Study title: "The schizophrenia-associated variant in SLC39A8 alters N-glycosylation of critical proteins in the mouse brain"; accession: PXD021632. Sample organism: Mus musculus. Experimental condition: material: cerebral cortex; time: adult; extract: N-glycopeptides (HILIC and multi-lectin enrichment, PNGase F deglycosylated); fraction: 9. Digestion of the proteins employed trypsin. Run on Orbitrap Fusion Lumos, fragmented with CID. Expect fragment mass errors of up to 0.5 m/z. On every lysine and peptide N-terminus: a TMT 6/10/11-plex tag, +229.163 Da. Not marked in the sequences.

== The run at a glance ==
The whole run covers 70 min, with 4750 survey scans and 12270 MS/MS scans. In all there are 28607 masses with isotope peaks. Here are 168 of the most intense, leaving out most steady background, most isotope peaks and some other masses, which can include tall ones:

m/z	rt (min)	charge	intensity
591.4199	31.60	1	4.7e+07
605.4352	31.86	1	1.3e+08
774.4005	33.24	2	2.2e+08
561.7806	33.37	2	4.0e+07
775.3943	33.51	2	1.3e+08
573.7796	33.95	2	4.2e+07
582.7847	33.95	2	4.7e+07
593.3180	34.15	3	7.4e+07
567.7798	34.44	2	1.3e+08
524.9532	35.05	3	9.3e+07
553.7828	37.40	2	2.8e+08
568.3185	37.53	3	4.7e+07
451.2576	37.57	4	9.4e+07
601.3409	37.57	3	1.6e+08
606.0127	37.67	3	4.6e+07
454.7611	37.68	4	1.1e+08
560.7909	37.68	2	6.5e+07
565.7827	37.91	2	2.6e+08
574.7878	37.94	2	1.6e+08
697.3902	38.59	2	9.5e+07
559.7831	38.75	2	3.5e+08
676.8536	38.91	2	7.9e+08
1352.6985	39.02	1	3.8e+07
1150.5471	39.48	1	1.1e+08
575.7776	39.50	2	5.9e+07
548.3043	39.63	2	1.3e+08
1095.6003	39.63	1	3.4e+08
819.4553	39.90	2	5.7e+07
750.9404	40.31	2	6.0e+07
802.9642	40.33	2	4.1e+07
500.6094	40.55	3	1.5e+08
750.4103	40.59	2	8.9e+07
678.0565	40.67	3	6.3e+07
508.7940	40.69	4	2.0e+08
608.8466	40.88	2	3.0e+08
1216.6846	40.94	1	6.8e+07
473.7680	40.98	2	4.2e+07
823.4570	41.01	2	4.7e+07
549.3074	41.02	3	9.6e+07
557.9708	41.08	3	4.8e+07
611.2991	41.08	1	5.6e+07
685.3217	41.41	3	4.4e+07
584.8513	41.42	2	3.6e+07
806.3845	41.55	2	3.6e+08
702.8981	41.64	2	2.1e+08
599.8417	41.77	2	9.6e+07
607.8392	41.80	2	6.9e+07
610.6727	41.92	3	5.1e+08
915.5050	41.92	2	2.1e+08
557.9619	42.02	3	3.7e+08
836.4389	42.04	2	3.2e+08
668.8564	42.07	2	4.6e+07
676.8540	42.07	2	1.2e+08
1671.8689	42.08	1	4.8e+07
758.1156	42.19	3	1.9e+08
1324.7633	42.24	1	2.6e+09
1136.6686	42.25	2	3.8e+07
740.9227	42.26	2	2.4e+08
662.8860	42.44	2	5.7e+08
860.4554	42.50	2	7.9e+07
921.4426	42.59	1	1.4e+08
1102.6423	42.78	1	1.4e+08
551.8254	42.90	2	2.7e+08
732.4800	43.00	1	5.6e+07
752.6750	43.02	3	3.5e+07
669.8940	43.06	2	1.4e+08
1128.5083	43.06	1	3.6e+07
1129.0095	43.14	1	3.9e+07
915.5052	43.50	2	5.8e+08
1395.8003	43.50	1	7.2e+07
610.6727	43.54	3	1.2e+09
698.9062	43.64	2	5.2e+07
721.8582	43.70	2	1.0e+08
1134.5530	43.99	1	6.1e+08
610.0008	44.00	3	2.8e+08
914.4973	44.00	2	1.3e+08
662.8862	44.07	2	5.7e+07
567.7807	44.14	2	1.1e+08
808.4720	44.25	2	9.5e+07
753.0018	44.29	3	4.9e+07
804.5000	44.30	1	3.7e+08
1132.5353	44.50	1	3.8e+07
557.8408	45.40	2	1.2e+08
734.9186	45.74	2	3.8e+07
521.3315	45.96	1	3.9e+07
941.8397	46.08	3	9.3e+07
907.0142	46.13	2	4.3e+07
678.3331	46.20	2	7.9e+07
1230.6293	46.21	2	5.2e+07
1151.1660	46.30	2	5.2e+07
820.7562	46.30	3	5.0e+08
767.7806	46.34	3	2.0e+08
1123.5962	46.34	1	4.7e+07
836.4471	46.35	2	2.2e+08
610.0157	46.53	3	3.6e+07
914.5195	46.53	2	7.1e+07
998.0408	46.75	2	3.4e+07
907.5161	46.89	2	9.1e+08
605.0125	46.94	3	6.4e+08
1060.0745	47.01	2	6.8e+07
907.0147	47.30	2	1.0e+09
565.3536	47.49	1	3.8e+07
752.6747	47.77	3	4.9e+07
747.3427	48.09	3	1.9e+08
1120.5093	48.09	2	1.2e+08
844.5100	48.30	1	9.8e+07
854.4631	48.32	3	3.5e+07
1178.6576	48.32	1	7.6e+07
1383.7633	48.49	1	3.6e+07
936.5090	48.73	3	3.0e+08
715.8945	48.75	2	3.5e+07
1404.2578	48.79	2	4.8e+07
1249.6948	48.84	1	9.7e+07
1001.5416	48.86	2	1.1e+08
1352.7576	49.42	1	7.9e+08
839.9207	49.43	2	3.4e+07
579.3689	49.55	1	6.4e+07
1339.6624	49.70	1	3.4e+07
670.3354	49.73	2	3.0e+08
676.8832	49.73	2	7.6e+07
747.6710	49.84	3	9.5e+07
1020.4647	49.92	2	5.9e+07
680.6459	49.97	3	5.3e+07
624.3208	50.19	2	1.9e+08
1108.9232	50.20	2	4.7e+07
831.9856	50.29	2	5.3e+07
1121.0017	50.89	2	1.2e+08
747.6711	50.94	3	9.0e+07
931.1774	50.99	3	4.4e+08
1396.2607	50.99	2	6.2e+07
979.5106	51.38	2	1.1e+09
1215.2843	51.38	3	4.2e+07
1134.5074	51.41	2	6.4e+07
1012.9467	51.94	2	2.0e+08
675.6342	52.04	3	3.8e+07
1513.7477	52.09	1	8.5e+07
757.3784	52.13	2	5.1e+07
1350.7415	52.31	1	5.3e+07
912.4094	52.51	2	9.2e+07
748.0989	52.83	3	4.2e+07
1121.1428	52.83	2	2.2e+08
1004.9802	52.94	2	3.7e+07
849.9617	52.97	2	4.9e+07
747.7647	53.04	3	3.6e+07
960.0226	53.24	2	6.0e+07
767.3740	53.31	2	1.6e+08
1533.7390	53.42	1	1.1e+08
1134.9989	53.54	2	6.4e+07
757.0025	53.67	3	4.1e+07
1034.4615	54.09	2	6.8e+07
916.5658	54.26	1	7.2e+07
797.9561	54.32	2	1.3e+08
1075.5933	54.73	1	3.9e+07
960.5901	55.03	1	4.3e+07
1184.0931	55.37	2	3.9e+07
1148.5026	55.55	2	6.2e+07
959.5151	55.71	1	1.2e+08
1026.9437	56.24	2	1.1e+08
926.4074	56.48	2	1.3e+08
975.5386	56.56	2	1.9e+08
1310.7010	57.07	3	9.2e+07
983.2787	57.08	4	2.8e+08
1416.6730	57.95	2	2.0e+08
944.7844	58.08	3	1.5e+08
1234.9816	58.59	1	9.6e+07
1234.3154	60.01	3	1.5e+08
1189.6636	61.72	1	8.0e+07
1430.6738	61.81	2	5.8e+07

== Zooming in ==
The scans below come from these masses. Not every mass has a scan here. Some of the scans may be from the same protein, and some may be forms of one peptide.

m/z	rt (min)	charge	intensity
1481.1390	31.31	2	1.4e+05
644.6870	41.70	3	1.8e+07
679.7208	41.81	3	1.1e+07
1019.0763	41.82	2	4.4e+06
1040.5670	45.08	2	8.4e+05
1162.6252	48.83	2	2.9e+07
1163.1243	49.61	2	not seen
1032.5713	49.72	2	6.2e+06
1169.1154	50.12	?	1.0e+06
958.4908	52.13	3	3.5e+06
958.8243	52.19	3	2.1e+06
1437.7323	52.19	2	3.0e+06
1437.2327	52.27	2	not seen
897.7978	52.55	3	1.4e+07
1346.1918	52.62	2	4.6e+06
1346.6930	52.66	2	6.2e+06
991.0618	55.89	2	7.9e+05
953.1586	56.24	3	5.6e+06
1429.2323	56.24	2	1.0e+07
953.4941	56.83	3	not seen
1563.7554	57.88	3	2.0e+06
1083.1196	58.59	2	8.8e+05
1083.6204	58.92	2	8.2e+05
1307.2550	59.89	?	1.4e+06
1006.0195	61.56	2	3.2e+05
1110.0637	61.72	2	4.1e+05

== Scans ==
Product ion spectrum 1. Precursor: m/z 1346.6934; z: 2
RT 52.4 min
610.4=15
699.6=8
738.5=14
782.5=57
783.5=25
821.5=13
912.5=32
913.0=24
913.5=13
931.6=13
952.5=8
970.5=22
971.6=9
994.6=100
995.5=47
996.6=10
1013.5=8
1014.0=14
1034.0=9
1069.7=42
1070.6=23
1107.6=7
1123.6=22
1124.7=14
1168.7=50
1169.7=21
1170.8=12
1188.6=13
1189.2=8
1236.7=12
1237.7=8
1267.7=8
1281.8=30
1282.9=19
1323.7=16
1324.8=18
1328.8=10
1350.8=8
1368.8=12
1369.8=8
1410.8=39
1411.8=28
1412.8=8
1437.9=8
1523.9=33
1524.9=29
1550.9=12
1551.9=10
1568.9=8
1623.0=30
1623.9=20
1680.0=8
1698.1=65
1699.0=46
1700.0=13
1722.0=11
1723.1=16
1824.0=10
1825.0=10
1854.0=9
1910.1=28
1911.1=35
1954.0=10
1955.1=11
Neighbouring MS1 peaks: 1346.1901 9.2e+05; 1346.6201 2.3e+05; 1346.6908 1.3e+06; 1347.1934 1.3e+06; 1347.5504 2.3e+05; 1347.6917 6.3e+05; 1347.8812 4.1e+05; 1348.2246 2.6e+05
What each peak is:
* 782.5 = y6
* 994.6 = y8
* 1123.6 = y9
* 1236.7 = y10
* 1323.7 = y11
* 1410.8 = y12
* 1523.9 = y13
* 1623.0 = y14
* 1722.0 = y15
* 1954.0 = y17
* 610.4 = b4
* 738.5 = b5
* 970.5 = b7
* 1069.7 = b8
* 1168.7 = b9
* 1281.8 = b10
* 1368.8 = b11
* 1568.9 = b13
* 1698.1 = b14
* 1910.1 = b16
* 821.5 = b6-H2O
* 952.5 = b7-H2O
* 1350.8 = b11-H2O
* 1437.9 = b12-H2O
* 1550.9 = b13-H2O
* 1680.0 = b14-H2O
* 783.5 = y6 isotope
* 971.6 = b7 isotope
* 995.5 = y8 isotope
* 1070.6 = b8 isotope
* 1124.7 = y9 isotope
* 1169.7 = b9 isotope
* 1237.7 = y10 isotope
* 1282.9 = b10 isotope
* 1369.8 = b11 isotope
* 1411.8 = y12 isotope
* 1524.9 = y13 isotope
* 1623.9 = y14 isotope
* 1699.0 = b14 isotope
* 1911.1 = b16 isotope
* 1955.1 = y17 isotope
Best match: SHGVQTMVVLSSLEPN(+0.98)TTYEIR with an M+1 precursor [0.90]
Source protein: Neural cell adhesion molecule 2 (Ncam2, O35136)

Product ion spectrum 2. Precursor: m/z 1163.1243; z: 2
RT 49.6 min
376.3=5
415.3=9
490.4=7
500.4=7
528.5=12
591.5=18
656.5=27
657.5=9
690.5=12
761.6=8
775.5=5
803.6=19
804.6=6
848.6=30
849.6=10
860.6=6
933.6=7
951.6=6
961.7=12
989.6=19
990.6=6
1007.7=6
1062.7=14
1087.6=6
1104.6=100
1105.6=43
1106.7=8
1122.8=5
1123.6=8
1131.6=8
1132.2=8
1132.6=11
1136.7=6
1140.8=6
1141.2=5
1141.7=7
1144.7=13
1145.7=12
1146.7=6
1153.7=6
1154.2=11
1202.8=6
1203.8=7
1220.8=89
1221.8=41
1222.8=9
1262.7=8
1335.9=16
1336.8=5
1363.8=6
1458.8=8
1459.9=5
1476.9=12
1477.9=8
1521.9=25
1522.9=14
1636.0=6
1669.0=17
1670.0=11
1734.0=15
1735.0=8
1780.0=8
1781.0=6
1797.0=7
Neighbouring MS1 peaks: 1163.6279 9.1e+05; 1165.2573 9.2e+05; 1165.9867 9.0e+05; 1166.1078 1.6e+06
What each peak is:
* 376.3 = y1
* 490.4 = y2
* 591.5 = y3
* 690.5 = y4
* 761.6 = y5
* 848.6 = y6
* 961.7 = y7
* 1062.7 = y8
* 1220.8 = y10
* 1335.9 = y11
* 1521.9 = y13
* 1669.0 = y14
* 1797.0 = y15
* 415.3 = b2
* 528.5 = b3
* 656.5 = b4
* 803.6 = b5
* 860.6 = b6
* 989.6 = b7
* 1104.6 = b8
* 1262.7 = b10
* 1363.8 = b11
* 1476.9 = b12
* 1734.0 = b15
* 1202.8 = y10-H2O
* 1203.8 = y10-NH3
* 1780.0 = y15-NH3
* 1087.6 = b8-NH3
* 1144.7 = b9-NH3
* 1458.8 = b12-H2O
* 500.4 = a3
* 775.5 = a5
* 1153.7 = p-H2O++
* 657.5 = b4 isotope
* 804.6 = b5 isotope
* 849.6 = y6 isotope
* 990.6 = b7 isotope
* 1105.6 = b8 isotope
* 1221.8 = y10 isotope
* 1336.8 = y11 isotope
* 1477.9 = b12 isotope
* 1522.9 = y13 isotope
* 1670.0 = y14 isotope
* 1735.0 = b15 isotope
* 1781.0 = y15-NH3 isotope
Best match: ANIQFGEN(+0.98)GTTISAVTNK with an M+1 precursor [0.90]
Source protein: Lysosome membrane protein 2 (Scarb2, O35114)

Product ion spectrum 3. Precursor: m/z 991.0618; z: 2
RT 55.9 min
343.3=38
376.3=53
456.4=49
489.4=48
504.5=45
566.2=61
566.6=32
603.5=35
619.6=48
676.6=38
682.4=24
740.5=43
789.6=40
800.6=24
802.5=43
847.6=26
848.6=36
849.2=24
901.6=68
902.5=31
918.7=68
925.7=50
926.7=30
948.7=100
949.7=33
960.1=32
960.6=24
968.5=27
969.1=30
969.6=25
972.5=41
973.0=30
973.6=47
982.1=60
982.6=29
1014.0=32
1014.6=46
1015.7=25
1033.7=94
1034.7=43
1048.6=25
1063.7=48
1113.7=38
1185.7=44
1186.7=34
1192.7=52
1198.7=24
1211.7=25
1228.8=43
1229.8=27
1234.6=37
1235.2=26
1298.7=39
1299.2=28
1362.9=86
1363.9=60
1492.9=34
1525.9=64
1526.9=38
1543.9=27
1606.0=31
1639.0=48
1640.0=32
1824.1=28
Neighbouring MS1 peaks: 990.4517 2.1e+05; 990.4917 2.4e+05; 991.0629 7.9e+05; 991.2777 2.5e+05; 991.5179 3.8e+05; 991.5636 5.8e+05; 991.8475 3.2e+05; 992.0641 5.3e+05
What each peak is:
* 376.3 = y1
* 489.4 = y2
* 847.6 = y5
* 948.7 = y6
* 1063.7 = y7
* 1192.7 = y8
* 1362.9 = y10
* 1525.9 = y11
* 1639.0 = y12
* 343.3 = b1
* 456.4 = b2
* 619.6 = b3
* 676.6 = b4
* 789.6 = b5
* 918.7 = b6
* 1033.7 = b7
* 1492.9 = b11
* 1606.0 = b12
* 982.1 = p-H2O++
* 949.7 = y6 isotope
* 1034.7 = b7 isotope
* 1526.9 = y11 isotope
* 1640.0 = y12 isotope
Best match: ILYGLEN(+0.98)TTQELK [0.95]
Source protein: Laminin subunit alpha-2 (Lama2, Q60675)

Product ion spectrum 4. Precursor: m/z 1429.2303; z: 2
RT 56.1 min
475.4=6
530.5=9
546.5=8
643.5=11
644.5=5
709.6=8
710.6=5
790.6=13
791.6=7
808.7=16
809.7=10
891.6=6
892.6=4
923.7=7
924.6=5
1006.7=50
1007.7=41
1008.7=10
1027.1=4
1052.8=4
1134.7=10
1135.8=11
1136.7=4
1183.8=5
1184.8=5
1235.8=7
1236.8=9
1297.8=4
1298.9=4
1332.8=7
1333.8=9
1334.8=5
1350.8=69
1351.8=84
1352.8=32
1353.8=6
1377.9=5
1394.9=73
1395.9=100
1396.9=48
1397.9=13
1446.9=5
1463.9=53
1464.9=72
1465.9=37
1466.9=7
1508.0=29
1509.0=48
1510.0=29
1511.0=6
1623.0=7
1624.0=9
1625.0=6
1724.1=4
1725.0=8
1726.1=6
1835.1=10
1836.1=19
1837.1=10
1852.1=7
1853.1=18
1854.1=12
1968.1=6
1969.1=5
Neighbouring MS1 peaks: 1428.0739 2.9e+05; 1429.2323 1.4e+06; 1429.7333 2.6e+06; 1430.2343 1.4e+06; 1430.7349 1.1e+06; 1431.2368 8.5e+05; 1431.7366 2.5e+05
What each peak is:
* 475.4 = y2
* 546.5 = y3
* 709.6 = y4
* 808.7 = y5
* 923.7 = y6
* 1052.8 = y7
* 1183.8 = y8
* 1297.8 = y9
* 1394.9 = y10
* 1508.0 = y11
* 1623.0 = y12
* 1724.1 = y13
* 1852.1 = y14
* 530.5 = b3
* 643.5 = b4
* 790.6 = b5
* 891.6 = b6
* 1006.7 = b7
* 1134.7 = b8
* 1235.8 = b9
* 1350.8 = b10
* 1463.9 = b11
* 1377.9 = y10-NH3
* 1835.1 = y14-NH3
* 1332.8 = b10-H2O
* 1333.8 = b10-NH3
* 1446.9 = b11-NH3
* 644.5 = b4 isotope
* 809.7 = y5 isotope
* 892.6 = b6 isotope
* 924.6 = y6 isotope
* 1334.8 = b10-NH3 isotope
Best match: ATQLFTN(+0.98)QTDIPNMEDVYAVK [0.85]; ATQLFTNQ(+0.98)TDIPNMEDVYAVK [0.05]
Source protein: Leucine-rich glioma-inactivated protein 1 (Lgi1, Q9JIA1)

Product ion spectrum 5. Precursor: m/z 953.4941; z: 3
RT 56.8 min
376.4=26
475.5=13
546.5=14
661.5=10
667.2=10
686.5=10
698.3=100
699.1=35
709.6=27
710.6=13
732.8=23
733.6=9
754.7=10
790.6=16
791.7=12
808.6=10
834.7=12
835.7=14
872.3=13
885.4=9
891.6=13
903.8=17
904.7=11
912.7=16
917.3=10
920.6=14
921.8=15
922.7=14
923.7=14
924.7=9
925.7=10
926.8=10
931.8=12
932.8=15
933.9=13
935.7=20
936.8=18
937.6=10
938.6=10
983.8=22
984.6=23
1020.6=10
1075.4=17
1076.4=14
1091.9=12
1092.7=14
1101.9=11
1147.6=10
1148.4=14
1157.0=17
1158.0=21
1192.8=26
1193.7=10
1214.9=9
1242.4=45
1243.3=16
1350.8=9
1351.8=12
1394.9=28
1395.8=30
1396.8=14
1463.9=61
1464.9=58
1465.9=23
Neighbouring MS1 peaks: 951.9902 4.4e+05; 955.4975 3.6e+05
Relative to scan 4, this peptide measures about 1.01 Da heavier. Shared peaks include scan 4's b6, b10, b11, y2, y3, y4, y5 and y6.
What each peak is:
* 376.4 = y1
* 475.5 = y2
* 546.5 = y3
* 709.6 = y4
* 808.6 = y5
* 923.7 = y6
* 1395.8 = y10
* 698.3 = y10++
* 984.6 = y15++
* 891.6 = b6
* 1350.8 = b10
* 1463.9 = b11
* 732.8 = b11++
* 1192.8 = b19++
* 1242.4 = b20++
* 790.6 = b5 or y5-H2O
* 710.6 = y4 isotope
* 924.7 = y6 isotope
* 1396.8 = y10 isotope
* 1464.9 = b11 isotope
Best match: ATQLFTN(+0.98)QTDIPN(+0.98)MEDVYAVK [0.55]; ATQLFTNQ(+0.98)TDIPN(+0.98)MEDVYAVK [0.10]; ATQLFTN(+0.98)Q(+0.98)TDIPNMEDVYAVK [0.05]; ATQLFTN(+0.98)QTDIPNMEDVYAVK with an M+1 precursor [0.05]; something unlisted [0.25]
Source protein: Leucine-rich glioma-inactivated protein 1 (Lgi1, Q9JIA1), if the peptide is right

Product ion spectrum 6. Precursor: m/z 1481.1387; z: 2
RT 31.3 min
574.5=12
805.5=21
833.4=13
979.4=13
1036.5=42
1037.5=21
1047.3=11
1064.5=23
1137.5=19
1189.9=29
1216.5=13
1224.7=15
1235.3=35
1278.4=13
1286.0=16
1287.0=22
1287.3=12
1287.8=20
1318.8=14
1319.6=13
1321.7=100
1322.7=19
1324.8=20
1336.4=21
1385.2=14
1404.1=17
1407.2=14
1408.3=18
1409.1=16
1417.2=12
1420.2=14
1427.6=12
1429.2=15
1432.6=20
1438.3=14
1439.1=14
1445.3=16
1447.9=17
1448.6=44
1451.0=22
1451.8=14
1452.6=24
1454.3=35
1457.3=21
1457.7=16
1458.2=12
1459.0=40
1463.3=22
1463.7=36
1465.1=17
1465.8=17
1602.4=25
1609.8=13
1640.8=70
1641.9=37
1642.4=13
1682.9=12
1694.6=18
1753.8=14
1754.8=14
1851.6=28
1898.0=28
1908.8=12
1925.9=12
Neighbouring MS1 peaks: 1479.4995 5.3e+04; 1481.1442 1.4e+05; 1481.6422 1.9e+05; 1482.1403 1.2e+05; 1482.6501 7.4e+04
What each peak is:
* 574.5 = y6
* 979.4 = y11
* 1036.5 = y12
* 1137.5 = y13
* 1224.7 = y14
* 1321.7 = y15
* 1465.8 = y17
* 1609.8 = y19
* 1753.8 = y21
* 1898.0 = y23
* 833.4 = b8
* 1064.5 = b11
* 1640.8 = b19
* 1925.9 = b22
* 1908.8 = b22-NH3
* 1324.8 = a15
* 1037.5 = y12 isotope
* 1322.7 = y15 isotope
* 1641.9 = b19 isotope
* 1754.8 = y21 isotope
Best match: GGGGNSSSSGSGSGSGSGSPSTGSSGSSSSPGAR [0.90]
Source protein: Isoform 3 of Aspartyl/asparaginyl beta-hydroxylase (Asph, Q8BSY0-3) (or a close relative)

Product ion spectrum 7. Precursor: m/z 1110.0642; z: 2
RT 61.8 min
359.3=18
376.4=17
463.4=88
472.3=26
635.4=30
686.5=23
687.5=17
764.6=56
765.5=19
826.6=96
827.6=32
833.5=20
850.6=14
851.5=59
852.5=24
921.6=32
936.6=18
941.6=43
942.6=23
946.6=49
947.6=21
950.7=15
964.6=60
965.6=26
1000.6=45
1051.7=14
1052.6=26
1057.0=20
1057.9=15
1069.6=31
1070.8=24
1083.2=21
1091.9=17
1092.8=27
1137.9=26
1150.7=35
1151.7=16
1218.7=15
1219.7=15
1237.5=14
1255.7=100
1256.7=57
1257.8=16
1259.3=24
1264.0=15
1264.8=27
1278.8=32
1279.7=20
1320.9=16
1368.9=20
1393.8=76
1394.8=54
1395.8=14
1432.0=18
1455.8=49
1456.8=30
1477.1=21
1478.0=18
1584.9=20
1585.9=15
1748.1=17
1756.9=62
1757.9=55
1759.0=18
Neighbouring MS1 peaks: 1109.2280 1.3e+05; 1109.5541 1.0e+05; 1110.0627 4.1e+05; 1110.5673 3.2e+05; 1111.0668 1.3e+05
What each peak is:
* 376.4 = y1
* 463.4 = y2
* 826.6 = y5
* 941.6 = y6
* 1069.6 = y7
* 1255.7 = y8
* 1368.9 = y9
* 1455.8 = y10
* 1584.9 = y11
* 1748.1 = y12
* 359.3 = b1
* 472.3 = b2
* 635.4 = b3
* 764.6 = b4
* 851.5 = b5
* 964.6 = b6
* 1150.7 = b7
* 1278.8 = b8
* 1393.8 = b9
* 1756.9 = b12
* 1051.7 = y7-H2O
* 1052.6 = y7-NH3
* 833.5 = b5-H2O
* 946.6 = b6-H2O
* 936.6 = a6
* 765.5 = b4 isotope
* 827.6 = y5 isotope
* 852.5 = b5 isotope
* 942.6 = y6 isotope
* 947.6 = b6-H2O isotope
* 965.6 = b6 isotope
* 1070.8 = y7 isotope
* 1151.7 = b7 isotope
* 1256.7 = y8 isotope
* 1279.7 = b8 isotope
* 1394.8 = b9 isotope
* 1456.8 = y10 isotope
* 1585.9 = y11 isotope
* 1757.9 = b12 isotope
Best match: ELYESIWQN(+0.98)FTDSK [0.99]
Source protein: Angiotensin-converting enzyme (Ace, P09470)

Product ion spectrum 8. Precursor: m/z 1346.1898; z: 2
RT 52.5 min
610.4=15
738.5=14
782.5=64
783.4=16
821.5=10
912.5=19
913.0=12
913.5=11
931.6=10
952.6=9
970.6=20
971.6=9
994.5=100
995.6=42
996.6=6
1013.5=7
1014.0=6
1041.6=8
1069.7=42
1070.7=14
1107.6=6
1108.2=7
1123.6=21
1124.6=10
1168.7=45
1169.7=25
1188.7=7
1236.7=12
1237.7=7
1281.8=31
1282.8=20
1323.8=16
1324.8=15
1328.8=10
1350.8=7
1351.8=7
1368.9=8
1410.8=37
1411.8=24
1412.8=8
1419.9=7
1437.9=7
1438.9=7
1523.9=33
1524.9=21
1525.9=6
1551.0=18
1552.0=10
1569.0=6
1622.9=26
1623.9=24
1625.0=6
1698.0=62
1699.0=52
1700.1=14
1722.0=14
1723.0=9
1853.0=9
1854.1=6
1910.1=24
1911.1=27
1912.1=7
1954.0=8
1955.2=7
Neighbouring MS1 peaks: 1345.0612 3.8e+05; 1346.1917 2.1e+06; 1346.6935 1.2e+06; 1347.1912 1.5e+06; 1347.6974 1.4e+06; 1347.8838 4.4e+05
What each peak is:
* 782.5 = y6
* 994.5 = y8
* 1123.6 = y9
* 1236.7 = y10
* 1323.8 = y11
* 1410.8 = y12
* 1523.9 = y13
* 1622.9 = y14
* 1722.0 = y15
* 1853.0 = y16
* 1954.0 = y17
* 610.4 = b4
* 738.5 = b5
* 970.6 = b7
* 1069.7 = b8
* 1168.7 = b9
* 1281.8 = b10
* 1368.9 = b11
* 1569.0 = b13
* 1698.0 = b14
* 1910.1 = b16
* 821.5 = b6-H2O
* 952.6 = b7-H2O
* 1350.8 = b11-H2O
* 1437.9 = b12-H2O
* 1551.0 = b13-H2O
* 1041.6 = y18++ or a8
* 783.4 = y6 isotope
* 971.6 = b7 isotope
* 995.6 = y8 isotope
* 1070.7 = b8 isotope
* 1124.6 = y9 isotope
* 1169.7 = b9 isotope
* 1237.7 = y10 isotope
* 1282.8 = b10 isotope
* 1324.8 = y11 isotope
* 1411.8 = y12 isotope
* 1524.9 = y13 isotope
* 1623.9 = y14 isotope
* 1699.0 = b14 isotope
* 1723.0 = y15 isotope
* 1854.1 = y16 isotope
* 1911.1 = b16 isotope
* 1955.2 = y17 isotope
Best match: SHGVQTMVVLSSLEPN(+0.98)TTYEIR [0.98]
Source protein: Neural cell adhesion molecule 2 (Ncam2, O35136)

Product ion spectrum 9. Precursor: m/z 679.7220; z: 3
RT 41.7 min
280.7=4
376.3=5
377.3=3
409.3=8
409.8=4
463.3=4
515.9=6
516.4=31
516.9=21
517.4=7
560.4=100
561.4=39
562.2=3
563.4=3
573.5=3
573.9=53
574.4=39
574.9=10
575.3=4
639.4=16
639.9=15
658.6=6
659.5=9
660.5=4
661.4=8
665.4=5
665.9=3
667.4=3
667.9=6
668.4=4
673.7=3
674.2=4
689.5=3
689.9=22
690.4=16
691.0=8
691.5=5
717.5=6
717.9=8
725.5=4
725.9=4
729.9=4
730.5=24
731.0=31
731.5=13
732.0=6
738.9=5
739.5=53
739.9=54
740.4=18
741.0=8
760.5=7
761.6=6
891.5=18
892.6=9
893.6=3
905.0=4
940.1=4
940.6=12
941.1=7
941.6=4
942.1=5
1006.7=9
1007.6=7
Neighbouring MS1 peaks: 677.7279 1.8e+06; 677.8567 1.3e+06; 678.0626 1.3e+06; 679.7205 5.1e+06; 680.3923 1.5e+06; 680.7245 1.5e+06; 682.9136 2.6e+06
What each peak is:
* 376.3 = y1
* 463.3 = y2
* 560.4 = y3
* 659.5 = y4
* 760.5 = y5
* 891.5 = y6
* 1006.7 = y7
* 516.4 = b5++
* 573.9 = b6++
* 639.4 = b7++
* 689.9 = b8++
* 739.5 = b9++
* 730.5 = b9-H2O++
* 892.6 = y6 isotope
* 1007.6 = y7 isotope
Best match: TKEVDN(+0.98)MTVPSK [0.98]
Source protein: Solute carrier family 12 member 6 (Slc12a6, Q924N4)

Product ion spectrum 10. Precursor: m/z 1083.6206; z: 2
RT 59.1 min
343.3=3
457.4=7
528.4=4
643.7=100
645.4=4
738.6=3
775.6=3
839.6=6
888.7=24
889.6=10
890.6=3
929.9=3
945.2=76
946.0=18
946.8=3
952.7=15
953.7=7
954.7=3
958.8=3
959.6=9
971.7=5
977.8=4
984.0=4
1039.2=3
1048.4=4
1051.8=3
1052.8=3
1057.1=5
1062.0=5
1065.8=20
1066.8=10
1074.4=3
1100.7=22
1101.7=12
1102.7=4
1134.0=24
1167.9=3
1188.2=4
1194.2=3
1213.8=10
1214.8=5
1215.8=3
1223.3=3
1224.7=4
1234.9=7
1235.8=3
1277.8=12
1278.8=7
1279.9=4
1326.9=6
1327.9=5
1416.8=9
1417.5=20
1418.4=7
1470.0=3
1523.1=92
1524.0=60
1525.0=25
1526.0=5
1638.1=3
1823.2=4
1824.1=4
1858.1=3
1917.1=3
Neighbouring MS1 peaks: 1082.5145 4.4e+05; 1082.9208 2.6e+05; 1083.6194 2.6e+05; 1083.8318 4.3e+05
What each peak is:
* 775.6 = y7
* 888.7 = y8
* 1100.7 = y10
* 1213.8 = y11
* 1326.9 = y12
* 1523.1 = y14
* 1638.1 = y15
* 1823.2 = y17
* 343.3 = b1
* 457.4 = b2
* 528.4 = b3
* 643.7 = b4
* 839.6 = b6
* 952.7 = b7
* 1065.8 = b8
* 1277.8 = b10
* 1074.4 = p-H2O++
* 889.6 = y8 isotope
* 953.7 = b7 isotope
* 1066.8 = b8 isotope
* 1101.7 = y10 isotope
* 1214.8 = y11 isotope
* 1278.8 = b10 isotope
* 1327.9 = y12 isotope
* 1524.0 = y14 isotope
* 1824.1 = y17 isotope
Best match: INADPVLLPN(+0.98)ITLGSEIR with an M+1 precursor [0.35]; something unlisted [0.65]
Source protein: Metabotropic glutamate receptor 1 (Grm1, P97772), if the peptide is right

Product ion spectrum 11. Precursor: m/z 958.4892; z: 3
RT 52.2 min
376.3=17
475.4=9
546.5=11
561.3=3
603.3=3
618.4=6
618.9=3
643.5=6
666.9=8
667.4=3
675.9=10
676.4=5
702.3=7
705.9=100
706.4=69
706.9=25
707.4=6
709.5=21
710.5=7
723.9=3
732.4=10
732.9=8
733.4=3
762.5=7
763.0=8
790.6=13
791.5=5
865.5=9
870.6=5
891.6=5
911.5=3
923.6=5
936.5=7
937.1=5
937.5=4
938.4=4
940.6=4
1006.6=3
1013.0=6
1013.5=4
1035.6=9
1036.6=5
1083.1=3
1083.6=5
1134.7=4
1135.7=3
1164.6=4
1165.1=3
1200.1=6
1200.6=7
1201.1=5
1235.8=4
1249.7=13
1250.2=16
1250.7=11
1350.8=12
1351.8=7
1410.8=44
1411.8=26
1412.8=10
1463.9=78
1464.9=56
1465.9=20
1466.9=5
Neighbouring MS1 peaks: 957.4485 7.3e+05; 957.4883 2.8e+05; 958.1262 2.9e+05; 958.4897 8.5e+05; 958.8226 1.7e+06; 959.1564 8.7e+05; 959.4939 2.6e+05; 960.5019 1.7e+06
Against scan 4, the neutral mass is about 16.00 Da heavier. The peaks in common include scan 4's b8, b9, b10, b11, y2, y3, y4 and y6. Moved by the same mass: that scan's y10 to 1410.8.
What each peak is:
* 376.3 = y1
* 475.4 = y2
* 546.5 = y3
* 709.5 = y4
* 923.6 = y6
* 1410.8 = y10
* 705.9 = y10++
* 870.6 = y13++
* 643.5 = b4
* 790.6 = b5
* 891.6 = b6
* 1006.6 = b7
* 1134.7 = b8
* 1235.8 = b9
* 1350.8 = b10
* 675.9 = b10++
* 1463.9 = b11
* 732.4 = b11++
* 911.5 = b14++
* 1083.1 = b17++
* 1164.6 = b18++
* 1200.1 = b19++
* 1249.7 = b20++
* 1035.6 = y7-NH3
* 666.9 = b10-H2O++
* 710.5 = y4 isotope
* 1036.6 = y7-NH3 isotope
* 1135.7 = b8 isotope
* 1351.8 = b10 isotope
* 1411.8 = y10 isotope
* 1464.9 = b11 isotope
Best match: ATQLFTN(+0.98)QTDIPNM(+15.99)EDVYAVK [0.85]; ATQLFTNQ(+0.98)TDIPNM(+15.99)EDVYAVK [0.15]
Source protein: Leucine-rich glioma-inactivated protein 1 (Lgi1, Q9JIA1)

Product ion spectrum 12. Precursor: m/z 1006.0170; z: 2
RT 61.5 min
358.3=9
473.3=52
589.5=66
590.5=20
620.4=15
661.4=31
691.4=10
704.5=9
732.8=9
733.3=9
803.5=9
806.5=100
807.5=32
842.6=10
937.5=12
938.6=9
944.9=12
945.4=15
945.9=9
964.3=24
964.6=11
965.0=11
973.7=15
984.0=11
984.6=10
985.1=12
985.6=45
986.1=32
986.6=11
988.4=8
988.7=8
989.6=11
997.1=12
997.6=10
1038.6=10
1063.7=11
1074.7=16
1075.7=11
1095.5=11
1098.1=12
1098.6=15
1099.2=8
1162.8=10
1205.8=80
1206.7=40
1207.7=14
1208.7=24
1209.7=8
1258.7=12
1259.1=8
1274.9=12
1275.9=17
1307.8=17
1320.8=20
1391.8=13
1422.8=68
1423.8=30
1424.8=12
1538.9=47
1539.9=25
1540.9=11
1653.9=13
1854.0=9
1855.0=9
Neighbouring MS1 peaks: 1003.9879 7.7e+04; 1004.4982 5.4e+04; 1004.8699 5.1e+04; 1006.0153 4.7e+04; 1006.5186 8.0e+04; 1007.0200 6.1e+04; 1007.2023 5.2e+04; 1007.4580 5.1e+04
What each peak is:
* 589.5 = y5
* 704.5 = y6
* 803.5 = y7
* 973.7 = y9
* 1074.7 = y10
* 1205.8 = y11
* 1320.8 = y12
* 1391.8 = y13
* 1538.9 = y14
* 1653.9 = y15
* 473.3 = b2
* 620.4 = b3
* 691.4 = b4
* 806.5 = b5
* 937.5 = b6
* 1038.6 = b7
* 1095.5 = b8
* 1208.7 = b9
* 1307.8 = b10
* 1422.8 = b11
* 358.3 = b1 or y3-NH3
* 997.1 = p-H2O++
* 590.5 = y5 isotope
* 807.5 = b5 isotope
* 938.6 = b6 isotope
* 1075.7 = y10 isotope
* 1206.7 = y11 isotope
* 1209.7 = b9 isotope
* 1423.8 = b11 isotope
* 1539.9 = y14 isotope
Best match: QDFAN(+0.98)MTGLVDLTLSR [0.99]
Source protein: Leucine-rich repeat and fibronectin type-III domain-containing protein 2 (Lrfn2, Q80TG9)

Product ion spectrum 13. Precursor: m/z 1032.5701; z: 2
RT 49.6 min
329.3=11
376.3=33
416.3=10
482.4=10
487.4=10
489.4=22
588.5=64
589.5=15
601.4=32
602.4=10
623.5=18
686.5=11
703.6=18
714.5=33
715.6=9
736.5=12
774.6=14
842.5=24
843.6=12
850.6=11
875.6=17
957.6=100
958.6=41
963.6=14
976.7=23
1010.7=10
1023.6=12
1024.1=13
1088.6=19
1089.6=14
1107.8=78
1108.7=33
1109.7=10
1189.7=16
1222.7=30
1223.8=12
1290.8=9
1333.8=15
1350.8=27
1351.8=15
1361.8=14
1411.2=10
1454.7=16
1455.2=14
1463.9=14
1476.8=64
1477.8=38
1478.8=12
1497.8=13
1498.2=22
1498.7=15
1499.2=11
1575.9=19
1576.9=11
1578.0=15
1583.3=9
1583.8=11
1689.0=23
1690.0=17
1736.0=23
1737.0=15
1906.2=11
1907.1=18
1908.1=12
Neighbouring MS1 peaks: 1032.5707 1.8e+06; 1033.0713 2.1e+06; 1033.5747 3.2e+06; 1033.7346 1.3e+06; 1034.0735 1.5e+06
What each peak is:
* 376.3 = y1
* 489.4 = y2
* 588.5 = y3
* 703.6 = y4
* 774.6 = y5
* 875.6 = y6
* 976.7 = y7
* 1107.8 = y8
* 1222.7 = y9
* 1350.8 = y10
* 1463.9 = y11
* 1578.0 = y12
* 1736.0 = y14
* 329.3 = b1
* 416.3 = b2
* 487.4 = b3
* 601.4 = b4
* 714.5 = b5
* 842.5 = b6
* 957.6 = b7
* 1088.6 = b8
* 1189.7 = b9
* 1290.8 = b10
* 1361.8 = b11
* 1476.8 = b12
* 1575.9 = b13
* 1689.0 = b14
* 686.5 = a5 or y4-NH3
* 1333.8 = y10-NH3 or a11
* 1023.6 = p-H2O++
* 589.5 = y3 isotope
* 602.4 = b4 isotope
* 715.6 = b5 isotope
* 843.6 = b6 isotope
* 958.6 = b7 isotope
* 1089.6 = b8 isotope
* 1108.7 = y8 isotope
* 1223.8 = y9 isotope
* 1351.8 = y10 isotope
* 1477.8 = b12 isotope
* 1576.9 = b13 isotope
* 1690.0 = b14 isotope
* 1737.0 = y14 isotope
Best match: VSANIQN(+0.98)MTTADVIK [0.99]
Source protein: Receptor-type tyrosine-protein phosphatase N2 (Ptprn2, P80560)

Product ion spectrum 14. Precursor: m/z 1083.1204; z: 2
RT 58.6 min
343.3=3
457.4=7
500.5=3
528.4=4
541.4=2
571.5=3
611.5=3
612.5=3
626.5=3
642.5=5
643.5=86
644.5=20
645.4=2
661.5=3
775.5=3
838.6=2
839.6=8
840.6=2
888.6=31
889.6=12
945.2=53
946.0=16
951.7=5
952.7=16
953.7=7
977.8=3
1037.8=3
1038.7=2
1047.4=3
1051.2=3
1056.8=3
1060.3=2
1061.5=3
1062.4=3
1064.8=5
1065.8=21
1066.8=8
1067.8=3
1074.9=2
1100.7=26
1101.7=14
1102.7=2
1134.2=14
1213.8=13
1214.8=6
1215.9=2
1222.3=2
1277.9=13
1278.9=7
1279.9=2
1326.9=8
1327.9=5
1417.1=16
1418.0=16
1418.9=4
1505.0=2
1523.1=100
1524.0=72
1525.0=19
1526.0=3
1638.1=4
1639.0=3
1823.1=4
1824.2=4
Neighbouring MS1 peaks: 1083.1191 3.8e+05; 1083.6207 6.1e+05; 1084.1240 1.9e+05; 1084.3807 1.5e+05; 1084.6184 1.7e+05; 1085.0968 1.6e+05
What each peak is:
* 775.5 = y7
* 888.6 = y8
* 1100.7 = y10
* 1213.8 = y11
* 1326.9 = y12
* 1523.1 = y14
* 1638.1 = y15
* 1823.1 = y17
* 343.3 = b1
* 457.4 = b2
* 528.4 = b3
* 643.5 = b4
* 839.6 = b6
* 952.7 = b7
* 1065.8 = b8
* 1277.9 = b10
* 1505.0 = y14-H2O
* 626.5 = b4-NH3
* 500.5 = a3
* 1037.8 = a8
* 644.5 = b4 isotope
* 840.6 = b6 isotope
* 889.6 = y8 isotope
* 953.7 = b7 isotope
* 1066.8 = b8 isotope
* 1101.7 = y10 isotope
* 1214.8 = y11 isotope
* 1278.9 = b10 isotope
* 1327.9 = y12 isotope
* 1524.0 = y14 isotope
* 1639.0 = y15 isotope
* 1824.2 = y17 isotope
Best match: INADPVLLPN(+0.98)ITLGSEIR [0.98]
Source protein: Metabotropic glutamate receptor 1 (Grm1, P97772)

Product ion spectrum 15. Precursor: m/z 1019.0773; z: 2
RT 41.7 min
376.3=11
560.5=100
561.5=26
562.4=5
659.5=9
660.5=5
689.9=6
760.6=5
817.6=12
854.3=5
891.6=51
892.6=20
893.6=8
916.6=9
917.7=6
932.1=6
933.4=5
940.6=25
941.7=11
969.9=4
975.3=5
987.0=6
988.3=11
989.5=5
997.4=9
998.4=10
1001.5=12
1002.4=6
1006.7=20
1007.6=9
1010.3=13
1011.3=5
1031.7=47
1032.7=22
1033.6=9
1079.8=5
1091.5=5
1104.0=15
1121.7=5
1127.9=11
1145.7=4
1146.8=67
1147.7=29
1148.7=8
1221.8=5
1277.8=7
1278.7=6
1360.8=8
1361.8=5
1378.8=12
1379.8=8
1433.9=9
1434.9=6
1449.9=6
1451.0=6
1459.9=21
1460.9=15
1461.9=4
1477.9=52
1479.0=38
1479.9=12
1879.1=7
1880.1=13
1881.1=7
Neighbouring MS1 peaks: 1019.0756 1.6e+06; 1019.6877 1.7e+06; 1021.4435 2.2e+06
The same neutral mass as scan 9, in a different charge state and at about the same time. The peaks in common include that scan's b8++, y1, y3, y4, y5, y6 and y7.
What each peak is:
* 376.3 = y1
* 560.5 = y3
* 659.5 = y4
* 760.6 = y5
* 891.6 = y6
* 1006.7 = y7
* 1121.7 = y8
* 854.3 = y11++
* 817.6 = b3
* 916.6 = b4
* 1031.7 = b5
* 1146.8 = b6
* 1277.8 = b7
* 1378.8 = b8
* 689.9 = b8++
* 1477.9 = b9
* 1360.8 = b8-H2O
* 1459.9 = b9-H2O
* 1449.9 = a9
* 1010.3 = p-H2O++
* 561.5 = y3 isotope
* 892.6 = y6 isotope
* 917.7 = b4 isotope
* 1007.6 = y7 isotope
* 1032.7 = b5 isotope
* 1147.7 = b6 isotope
* 1278.7 = b7 isotope
* 1379.8 = b8 isotope
* 1460.9 = b9-H2O isotope
* 1479.0 = b9 isotope
Best match: TKEVDN(+0.98)MTVPSK [0.98]
Source protein: Solute carrier family 12 member 6 (Slc12a6, Q924N4)

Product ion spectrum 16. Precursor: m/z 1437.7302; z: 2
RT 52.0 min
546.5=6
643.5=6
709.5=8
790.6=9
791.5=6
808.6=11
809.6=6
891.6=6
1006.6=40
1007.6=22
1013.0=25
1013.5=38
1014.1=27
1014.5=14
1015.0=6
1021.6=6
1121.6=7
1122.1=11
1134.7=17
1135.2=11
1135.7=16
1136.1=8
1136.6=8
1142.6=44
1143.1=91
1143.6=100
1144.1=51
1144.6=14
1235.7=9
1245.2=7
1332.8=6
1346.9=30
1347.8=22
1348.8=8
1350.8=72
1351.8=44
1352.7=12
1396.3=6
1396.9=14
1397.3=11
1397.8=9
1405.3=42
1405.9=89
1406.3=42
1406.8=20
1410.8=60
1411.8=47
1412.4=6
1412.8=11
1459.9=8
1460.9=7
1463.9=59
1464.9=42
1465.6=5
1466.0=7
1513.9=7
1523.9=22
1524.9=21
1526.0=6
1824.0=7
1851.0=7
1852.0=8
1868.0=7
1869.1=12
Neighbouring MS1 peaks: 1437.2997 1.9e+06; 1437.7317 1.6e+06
What each peak is:
* 546.5 = y3
* 709.5 = y4
* 808.6 = y5
* 1410.8 = y10
* 1523.9 = y11
* 1868.0 = y14
* 643.5 = b4
* 790.6 = b5
* 891.6 = b6
* 1006.6 = b7
* 1134.7 = b8
* 1235.7 = b9
* 1350.8 = b10
* 1463.9 = b11
* 1851.0 = y14-NH3
* 1332.8 = b10-H2O
* 809.6 = y5 isotope
* 1007.6 = b7 isotope
* 1351.8 = b10 isotope
* 1411.8 = y10 isotope
* 1464.9 = b11 isotope
* 1524.9 = y11 isotope
* 1852.0 = y14-NH3 isotope
Best match: ATQLFTN(+0.98)QTDIPNM(+15.99)EDVYAVK with an M+1 precursor [0.85]; something unlisted [0.15]
Source protein: Leucine-rich glioma-inactivated protein 1 (Lgi1, Q9JIA1)

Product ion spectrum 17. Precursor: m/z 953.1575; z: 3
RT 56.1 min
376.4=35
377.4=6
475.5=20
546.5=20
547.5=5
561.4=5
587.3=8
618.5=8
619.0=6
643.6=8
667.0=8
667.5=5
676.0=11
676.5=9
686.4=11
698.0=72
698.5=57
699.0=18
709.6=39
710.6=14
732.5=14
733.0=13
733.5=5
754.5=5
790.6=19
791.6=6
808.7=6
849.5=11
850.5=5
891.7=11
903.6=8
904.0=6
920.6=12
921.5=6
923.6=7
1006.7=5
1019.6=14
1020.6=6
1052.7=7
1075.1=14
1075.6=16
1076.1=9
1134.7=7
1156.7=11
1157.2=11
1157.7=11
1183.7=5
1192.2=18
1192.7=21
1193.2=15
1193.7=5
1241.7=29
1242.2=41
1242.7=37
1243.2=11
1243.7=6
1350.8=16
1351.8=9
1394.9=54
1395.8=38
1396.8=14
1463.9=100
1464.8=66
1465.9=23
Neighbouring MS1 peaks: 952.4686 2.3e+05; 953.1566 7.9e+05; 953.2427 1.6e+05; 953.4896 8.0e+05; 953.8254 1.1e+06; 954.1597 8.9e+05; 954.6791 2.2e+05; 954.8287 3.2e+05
Same neutral mass as scan 4, at another charge and at about the same time. Shared peaks include scan 4's y2, y3, y4, y5, y6, y7, y8 and y10.
What each peak is:
* 376.4 = y1
* 475.5 = y2
* 546.5 = y3
* 709.6 = y4
* 808.7 = y5
* 923.6 = y6
* 1052.7 = y7
* 1183.7 = y8
* 1394.9 = y10
* 698.0 = y10++
* 754.5 = y11++
* 643.6 = b4
* 790.6 = b5
* 891.7 = b6
* 1006.7 = b7
* 1134.7 = b8
* 618.5 = b9++
* 1350.8 = b10
* 676.0 = b10++
* 1463.9 = b11
* 732.5 = b11++
* 903.6 = b14++
* 1075.1 = b17++
* 1156.7 = b18++
* 1192.2 = b19++
* 1241.7 = b20++
* 667.0 = b10-H2O++
* 377.4 = y1 isotope
* 547.5 = y3 isotope
* 710.6 = y4 isotope
* 1351.8 = b10 isotope
* 1395.8 = y10 isotope
* 1464.8 = b11 isotope
Best match: ATQLFTN(+0.98)QTDIPNMEDVYAVK [0.85]; ATQLFTNQ(+0.98)TDIPNMEDVYAVK [0.10]
Source protein: Leucine-rich glioma-inactivated protein 1 (Lgi1, Q9JIA1)

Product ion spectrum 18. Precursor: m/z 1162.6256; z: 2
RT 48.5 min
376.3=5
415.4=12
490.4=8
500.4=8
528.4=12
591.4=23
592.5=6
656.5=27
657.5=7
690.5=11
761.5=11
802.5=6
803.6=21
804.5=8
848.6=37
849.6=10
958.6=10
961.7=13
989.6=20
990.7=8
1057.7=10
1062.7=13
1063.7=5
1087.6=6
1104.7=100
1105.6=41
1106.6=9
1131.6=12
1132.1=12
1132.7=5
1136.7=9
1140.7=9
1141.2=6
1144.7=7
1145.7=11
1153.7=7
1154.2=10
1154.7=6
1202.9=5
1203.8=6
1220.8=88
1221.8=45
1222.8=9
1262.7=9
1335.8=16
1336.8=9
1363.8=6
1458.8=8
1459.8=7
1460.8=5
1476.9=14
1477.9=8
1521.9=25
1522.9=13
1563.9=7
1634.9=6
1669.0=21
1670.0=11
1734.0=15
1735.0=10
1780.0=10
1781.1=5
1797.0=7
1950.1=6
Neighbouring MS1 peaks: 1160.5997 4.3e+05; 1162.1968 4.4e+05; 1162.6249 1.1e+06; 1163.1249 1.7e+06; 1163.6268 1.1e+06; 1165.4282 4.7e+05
What each peak is:
* 376.3 = y1
* 490.4 = y2
* 591.4 = y3
* 690.5 = y4
* 761.5 = y5
* 848.6 = y6
* 961.7 = y7
* 1062.7 = y8
* 1220.8 = y10
* 1335.8 = y11
* 1521.9 = y13
* 1669.0 = y14
* 1797.0 = y15
* 415.4 = b2
* 528.4 = b3
* 656.5 = b4
* 803.6 = b5
* 989.6 = b7
* 1104.7 = b8
* 1262.7 = b10
* 1363.8 = b11
* 1476.9 = b12
* 1563.9 = b13
* 1634.9 = b14
* 1734.0 = b15
* 1145.7 = y9-H2O
* 1202.9 = y10-H2O
* 1203.8 = y10-NH3
* 1780.0 = y15-NH3
* 1087.6 = b8-NH3
* 1144.7 = b9-NH3
* 1458.8 = b12-H2O
* 500.4 = a3
* 1153.7 = p-H2O++
* 592.5 = y3 isotope
* 657.5 = b4 isotope
* 804.5 = b5 isotope
* 849.6 = y6 isotope
* 990.7 = b7 isotope
* 1063.7 = y8 isotope
* 1105.6 = b8 isotope
* 1221.8 = y10 isotope
* 1336.8 = y11 isotope
* 1477.9 = b12 isotope
* 1522.9 = y13 isotope
* 1670.0 = y14 isotope
* 1735.0 = b15 isotope
* 1781.1 = y15-NH3 isotope
Best match: ANIQFGEN(+0.98)GTTISAVTNK [0.99]
Source protein: Lysosome membrane protein 2 (Scarb2, O35114)

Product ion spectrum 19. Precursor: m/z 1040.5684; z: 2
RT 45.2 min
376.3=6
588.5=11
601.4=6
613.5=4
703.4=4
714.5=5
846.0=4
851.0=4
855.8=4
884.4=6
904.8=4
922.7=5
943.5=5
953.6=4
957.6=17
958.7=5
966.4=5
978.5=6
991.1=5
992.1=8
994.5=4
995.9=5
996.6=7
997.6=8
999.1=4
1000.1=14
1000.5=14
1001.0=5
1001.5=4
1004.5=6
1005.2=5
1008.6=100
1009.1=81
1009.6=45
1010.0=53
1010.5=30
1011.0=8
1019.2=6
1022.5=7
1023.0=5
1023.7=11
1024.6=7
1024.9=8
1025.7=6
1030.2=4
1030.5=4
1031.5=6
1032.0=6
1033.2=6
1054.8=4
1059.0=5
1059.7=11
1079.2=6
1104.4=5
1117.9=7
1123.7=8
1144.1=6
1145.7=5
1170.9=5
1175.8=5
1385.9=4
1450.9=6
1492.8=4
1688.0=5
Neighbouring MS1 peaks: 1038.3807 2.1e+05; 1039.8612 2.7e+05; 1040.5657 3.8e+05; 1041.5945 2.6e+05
Against scan 13, this peptide measures about 16.00 Da heavier. Shared peaks include that scan's b4, b5, b7, y1, y3 and y4. Shifted by that mass: that scan's b8 to 1104.4, b12 to 1492.8, y8 to 1123.7.
What each peak is:
* 376.3 = y1
* 588.5 = y3
* 703.4 = y4
* 1123.7 = y8
* 601.4 = b4
* 714.5 = b5
* 957.6 = b7
* 1104.4 = b8
* 1492.8 = b12
* 1688.0 = b14-NH3
Best match: VSANIQN(+0.98)M(+15.99)TTADVIK [0.60]; VSANIQ(+0.98)NM(+15.99)TTADVIK [0.15]; something unlisted [0.25]
Source protein: Receptor-type tyrosine-protein phosphatase N2 (Ptprn2, P80560), if the peptide is right

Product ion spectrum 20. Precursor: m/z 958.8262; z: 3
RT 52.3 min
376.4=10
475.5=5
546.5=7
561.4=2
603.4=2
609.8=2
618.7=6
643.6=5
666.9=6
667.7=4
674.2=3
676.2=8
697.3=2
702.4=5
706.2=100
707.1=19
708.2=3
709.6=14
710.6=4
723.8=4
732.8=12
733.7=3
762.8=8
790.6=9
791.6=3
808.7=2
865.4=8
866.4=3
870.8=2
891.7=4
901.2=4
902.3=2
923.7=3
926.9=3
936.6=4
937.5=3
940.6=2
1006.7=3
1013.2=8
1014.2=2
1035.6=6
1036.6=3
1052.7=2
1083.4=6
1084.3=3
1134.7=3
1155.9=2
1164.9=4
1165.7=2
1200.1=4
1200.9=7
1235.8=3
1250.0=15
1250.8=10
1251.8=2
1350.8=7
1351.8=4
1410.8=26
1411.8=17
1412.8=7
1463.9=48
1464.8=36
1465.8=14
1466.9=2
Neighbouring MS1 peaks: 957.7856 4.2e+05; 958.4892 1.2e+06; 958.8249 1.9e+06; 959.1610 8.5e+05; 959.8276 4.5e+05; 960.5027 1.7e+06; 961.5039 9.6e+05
Against scan 11, this peptide measures about 1.01 Da heavier. The peaks in common include scan 11's b11++, b20++, y1, y2, y3, y4, y6 and y10++.
What each peak is:
* 376.4 = y1
* 475.5 = y2
* 546.5 = y3
* 709.6 = y4
* 808.7 = y5
* 923.7 = y6
* 1052.7 = y7
* 706.2 = y10++
* 643.6 = b4
* 790.6 = b5
* 891.7 = b6
* 1006.7 = b7
* 1134.7 = b8
* 1235.8 = b9
* 1350.8 = b10
* 676.2 = b10++
* 1463.9 = b11
* 732.8 = b11++
* 1250.0 = b20++
* 666.9 = b10-H2O++
* 710.6 = y4 isotope
* 1351.8 = b10 isotope
* 1464.8 = b11 isotope
Best match: ATQLFTN(+0.98)QTDIPN(+0.98)M(+15.99)EDVYAVK [0.50]; ATQLFTN(+0.98)QTDIPNM(+15.99)EDVYAVK with an M+1 precursor [0.30]; ATQLFTNQ(+0.98)TDIPN(+0.98)M(+15.99)EDVYAVK [0.05]; something unlisted [0.15]
Source protein: Leucine-rich glioma-inactivated protein 1 (Lgi1, Q9JIA1)

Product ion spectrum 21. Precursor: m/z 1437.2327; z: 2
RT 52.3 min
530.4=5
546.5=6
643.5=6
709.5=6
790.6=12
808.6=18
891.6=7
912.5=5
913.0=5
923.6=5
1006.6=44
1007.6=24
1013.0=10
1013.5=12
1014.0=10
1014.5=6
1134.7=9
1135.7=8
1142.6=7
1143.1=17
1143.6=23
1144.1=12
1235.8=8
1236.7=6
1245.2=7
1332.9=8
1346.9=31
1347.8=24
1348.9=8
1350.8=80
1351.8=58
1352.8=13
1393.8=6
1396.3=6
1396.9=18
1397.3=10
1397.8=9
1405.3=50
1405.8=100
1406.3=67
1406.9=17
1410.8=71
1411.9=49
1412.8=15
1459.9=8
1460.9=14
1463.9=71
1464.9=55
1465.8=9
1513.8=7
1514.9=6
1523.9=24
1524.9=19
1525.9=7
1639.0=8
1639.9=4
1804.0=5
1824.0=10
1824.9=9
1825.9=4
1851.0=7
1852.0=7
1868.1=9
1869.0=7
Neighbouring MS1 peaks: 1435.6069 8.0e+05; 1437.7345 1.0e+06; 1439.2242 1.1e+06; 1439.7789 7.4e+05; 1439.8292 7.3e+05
Same neutral mass as scan 11, at another charge and at about the same time. Shared peaks include that scan's b8, b9, b10, b11, y3, y4, y6 and y10.
What each peak is:
* 546.5 = y3
* 709.5 = y4
* 808.6 = y5
* 923.6 = y6
* 1410.8 = y10
* 1523.9 = y11
* 1639.0 = y12
* 1868.1 = y14
* 530.4 = b3
* 643.5 = b4
* 790.6 = b5
* 891.6 = b6
* 1006.6 = b7
* 1134.7 = b8
* 1235.8 = b9
* 1350.8 = b10
* 1463.9 = b11
* 1393.8 = y10-NH3
* 1851.0 = y14-NH3
* 1332.9 = b10-H2O
* 1804.0 = b14-H2O
* 1007.6 = b7 isotope
* 1135.7 = b8 isotope
* 1351.8 = b10 isotope
* 1411.9 = y10 isotope
* 1464.9 = b11 isotope
* 1524.9 = y11 isotope
* 1639.9 = y12 isotope
* 1852.0 = y14-NH3 isotope
* 1869.0 = y14 isotope
Best match: ATQLFTN(+0.98)QTDIPNM(+15.99)EDVYAVK [0.95]
Source protein: Leucine-rich glioma-inactivated protein 1 (Lgi1, Q9JIA1)

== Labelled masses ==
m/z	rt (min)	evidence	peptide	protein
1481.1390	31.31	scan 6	GGGGNSSSSGSGSGSGSGSPSTGSSGSSSSPGAR	Asph (or a close relative)
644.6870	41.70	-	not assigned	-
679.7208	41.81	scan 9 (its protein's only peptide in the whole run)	TKEVDN(+0.98)MTVPSK	Slc12a6 (rests on one peptide)
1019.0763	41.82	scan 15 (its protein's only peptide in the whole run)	TKEVDN(+0.98)MTVPSK	Slc12a6 (rests on one peptide)
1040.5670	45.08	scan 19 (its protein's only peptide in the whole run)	VSANIQN(+0.98)M(+15.99)TTADVIK (uncertain)	Ptprn2, if the peptide is right (rests on one peptide)
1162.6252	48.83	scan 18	ANIQFGEN(+0.98)GTTISAVTNK	Scarb2
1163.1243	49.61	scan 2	ANIQFGEN(+0.98)GTTISAVTNK with an M+1 precursor	Scarb2
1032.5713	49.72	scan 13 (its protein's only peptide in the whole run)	VSANIQN(+0.98)MTTADVIK	Ptprn2 (rests on one peptide)
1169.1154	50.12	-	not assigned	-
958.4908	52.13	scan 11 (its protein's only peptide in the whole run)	ATQLFTN(+0.98)QTDIPNM(+15.99)EDVYAVK (site uncertain)	Lgi1 (rests on one peptide)
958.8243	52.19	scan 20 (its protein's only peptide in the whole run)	ATQLFTN(+0.98)QTDIPN(+0.98)M(+15.99)EDVYAVK (modification uncertain)	Lgi1 (rests on one peptide)
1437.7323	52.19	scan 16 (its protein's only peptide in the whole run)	ATQLFTN(+0.98)QTDIPNM(+15.99)EDVYAVK with an M+1 precursor	Lgi1 (rests on one peptide)
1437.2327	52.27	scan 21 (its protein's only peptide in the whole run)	ATQLFTN(+0.98)QTDIPNM(+15.99)EDVYAVK	Lgi1 (rests on one peptide)
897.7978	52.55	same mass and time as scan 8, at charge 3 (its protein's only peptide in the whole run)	SHGVQTMVVLSSLEPN(+0.98)TTYEIR	Ncam2 (rests on one peptide)
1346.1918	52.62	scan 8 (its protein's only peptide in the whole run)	SHGVQTMVVLSSLEPN(+0.98)TTYEIR	Ncam2 (rests on one peptide)
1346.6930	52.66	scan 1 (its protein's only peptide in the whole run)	SHGVQTMVVLSSLEPN(+0.98)TTYEIR with an M+1 precursor	Ncam2 (rests on one peptide)
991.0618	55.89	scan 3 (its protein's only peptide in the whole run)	ILYGLEN(+0.98)TTQELK	Lama2 (rests on one peptide)
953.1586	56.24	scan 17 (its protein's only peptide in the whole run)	ATQLFTN(+0.98)QTDIPNMEDVYAVK (site uncertain)	Lgi1 (rests on one peptide)
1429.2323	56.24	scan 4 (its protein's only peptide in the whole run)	ATQLFTN(+0.98)QTDIPNMEDVYAVK (site uncertain)	Lgi1 (rests on one peptide)
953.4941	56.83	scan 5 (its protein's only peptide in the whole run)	ATQLFTN(+0.98)QTDIPN(+0.98)MEDVYAVK (uncertain)	Lgi1, if the peptide is right (rests on one peptide)
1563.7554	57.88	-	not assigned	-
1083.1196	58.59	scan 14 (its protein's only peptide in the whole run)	INADPVLLPN(+0.98)ITLGSEIR	Grm1 (rests on one peptide)
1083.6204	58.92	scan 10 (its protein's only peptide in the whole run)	INADPVLLPN(+0.98)ITLGSEIR with an M+1 precursor (only a guess)	Grm1, if the peptide is right (rests on one peptide)
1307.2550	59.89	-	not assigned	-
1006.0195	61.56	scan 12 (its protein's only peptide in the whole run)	QDFAN(+0.98)MTGLVDLTLSR	Lrfn2 (rests on one peptide)
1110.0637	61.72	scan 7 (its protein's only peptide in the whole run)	ELYESIWQN(+0.98)FTDSK	Ace (rests on one peptide)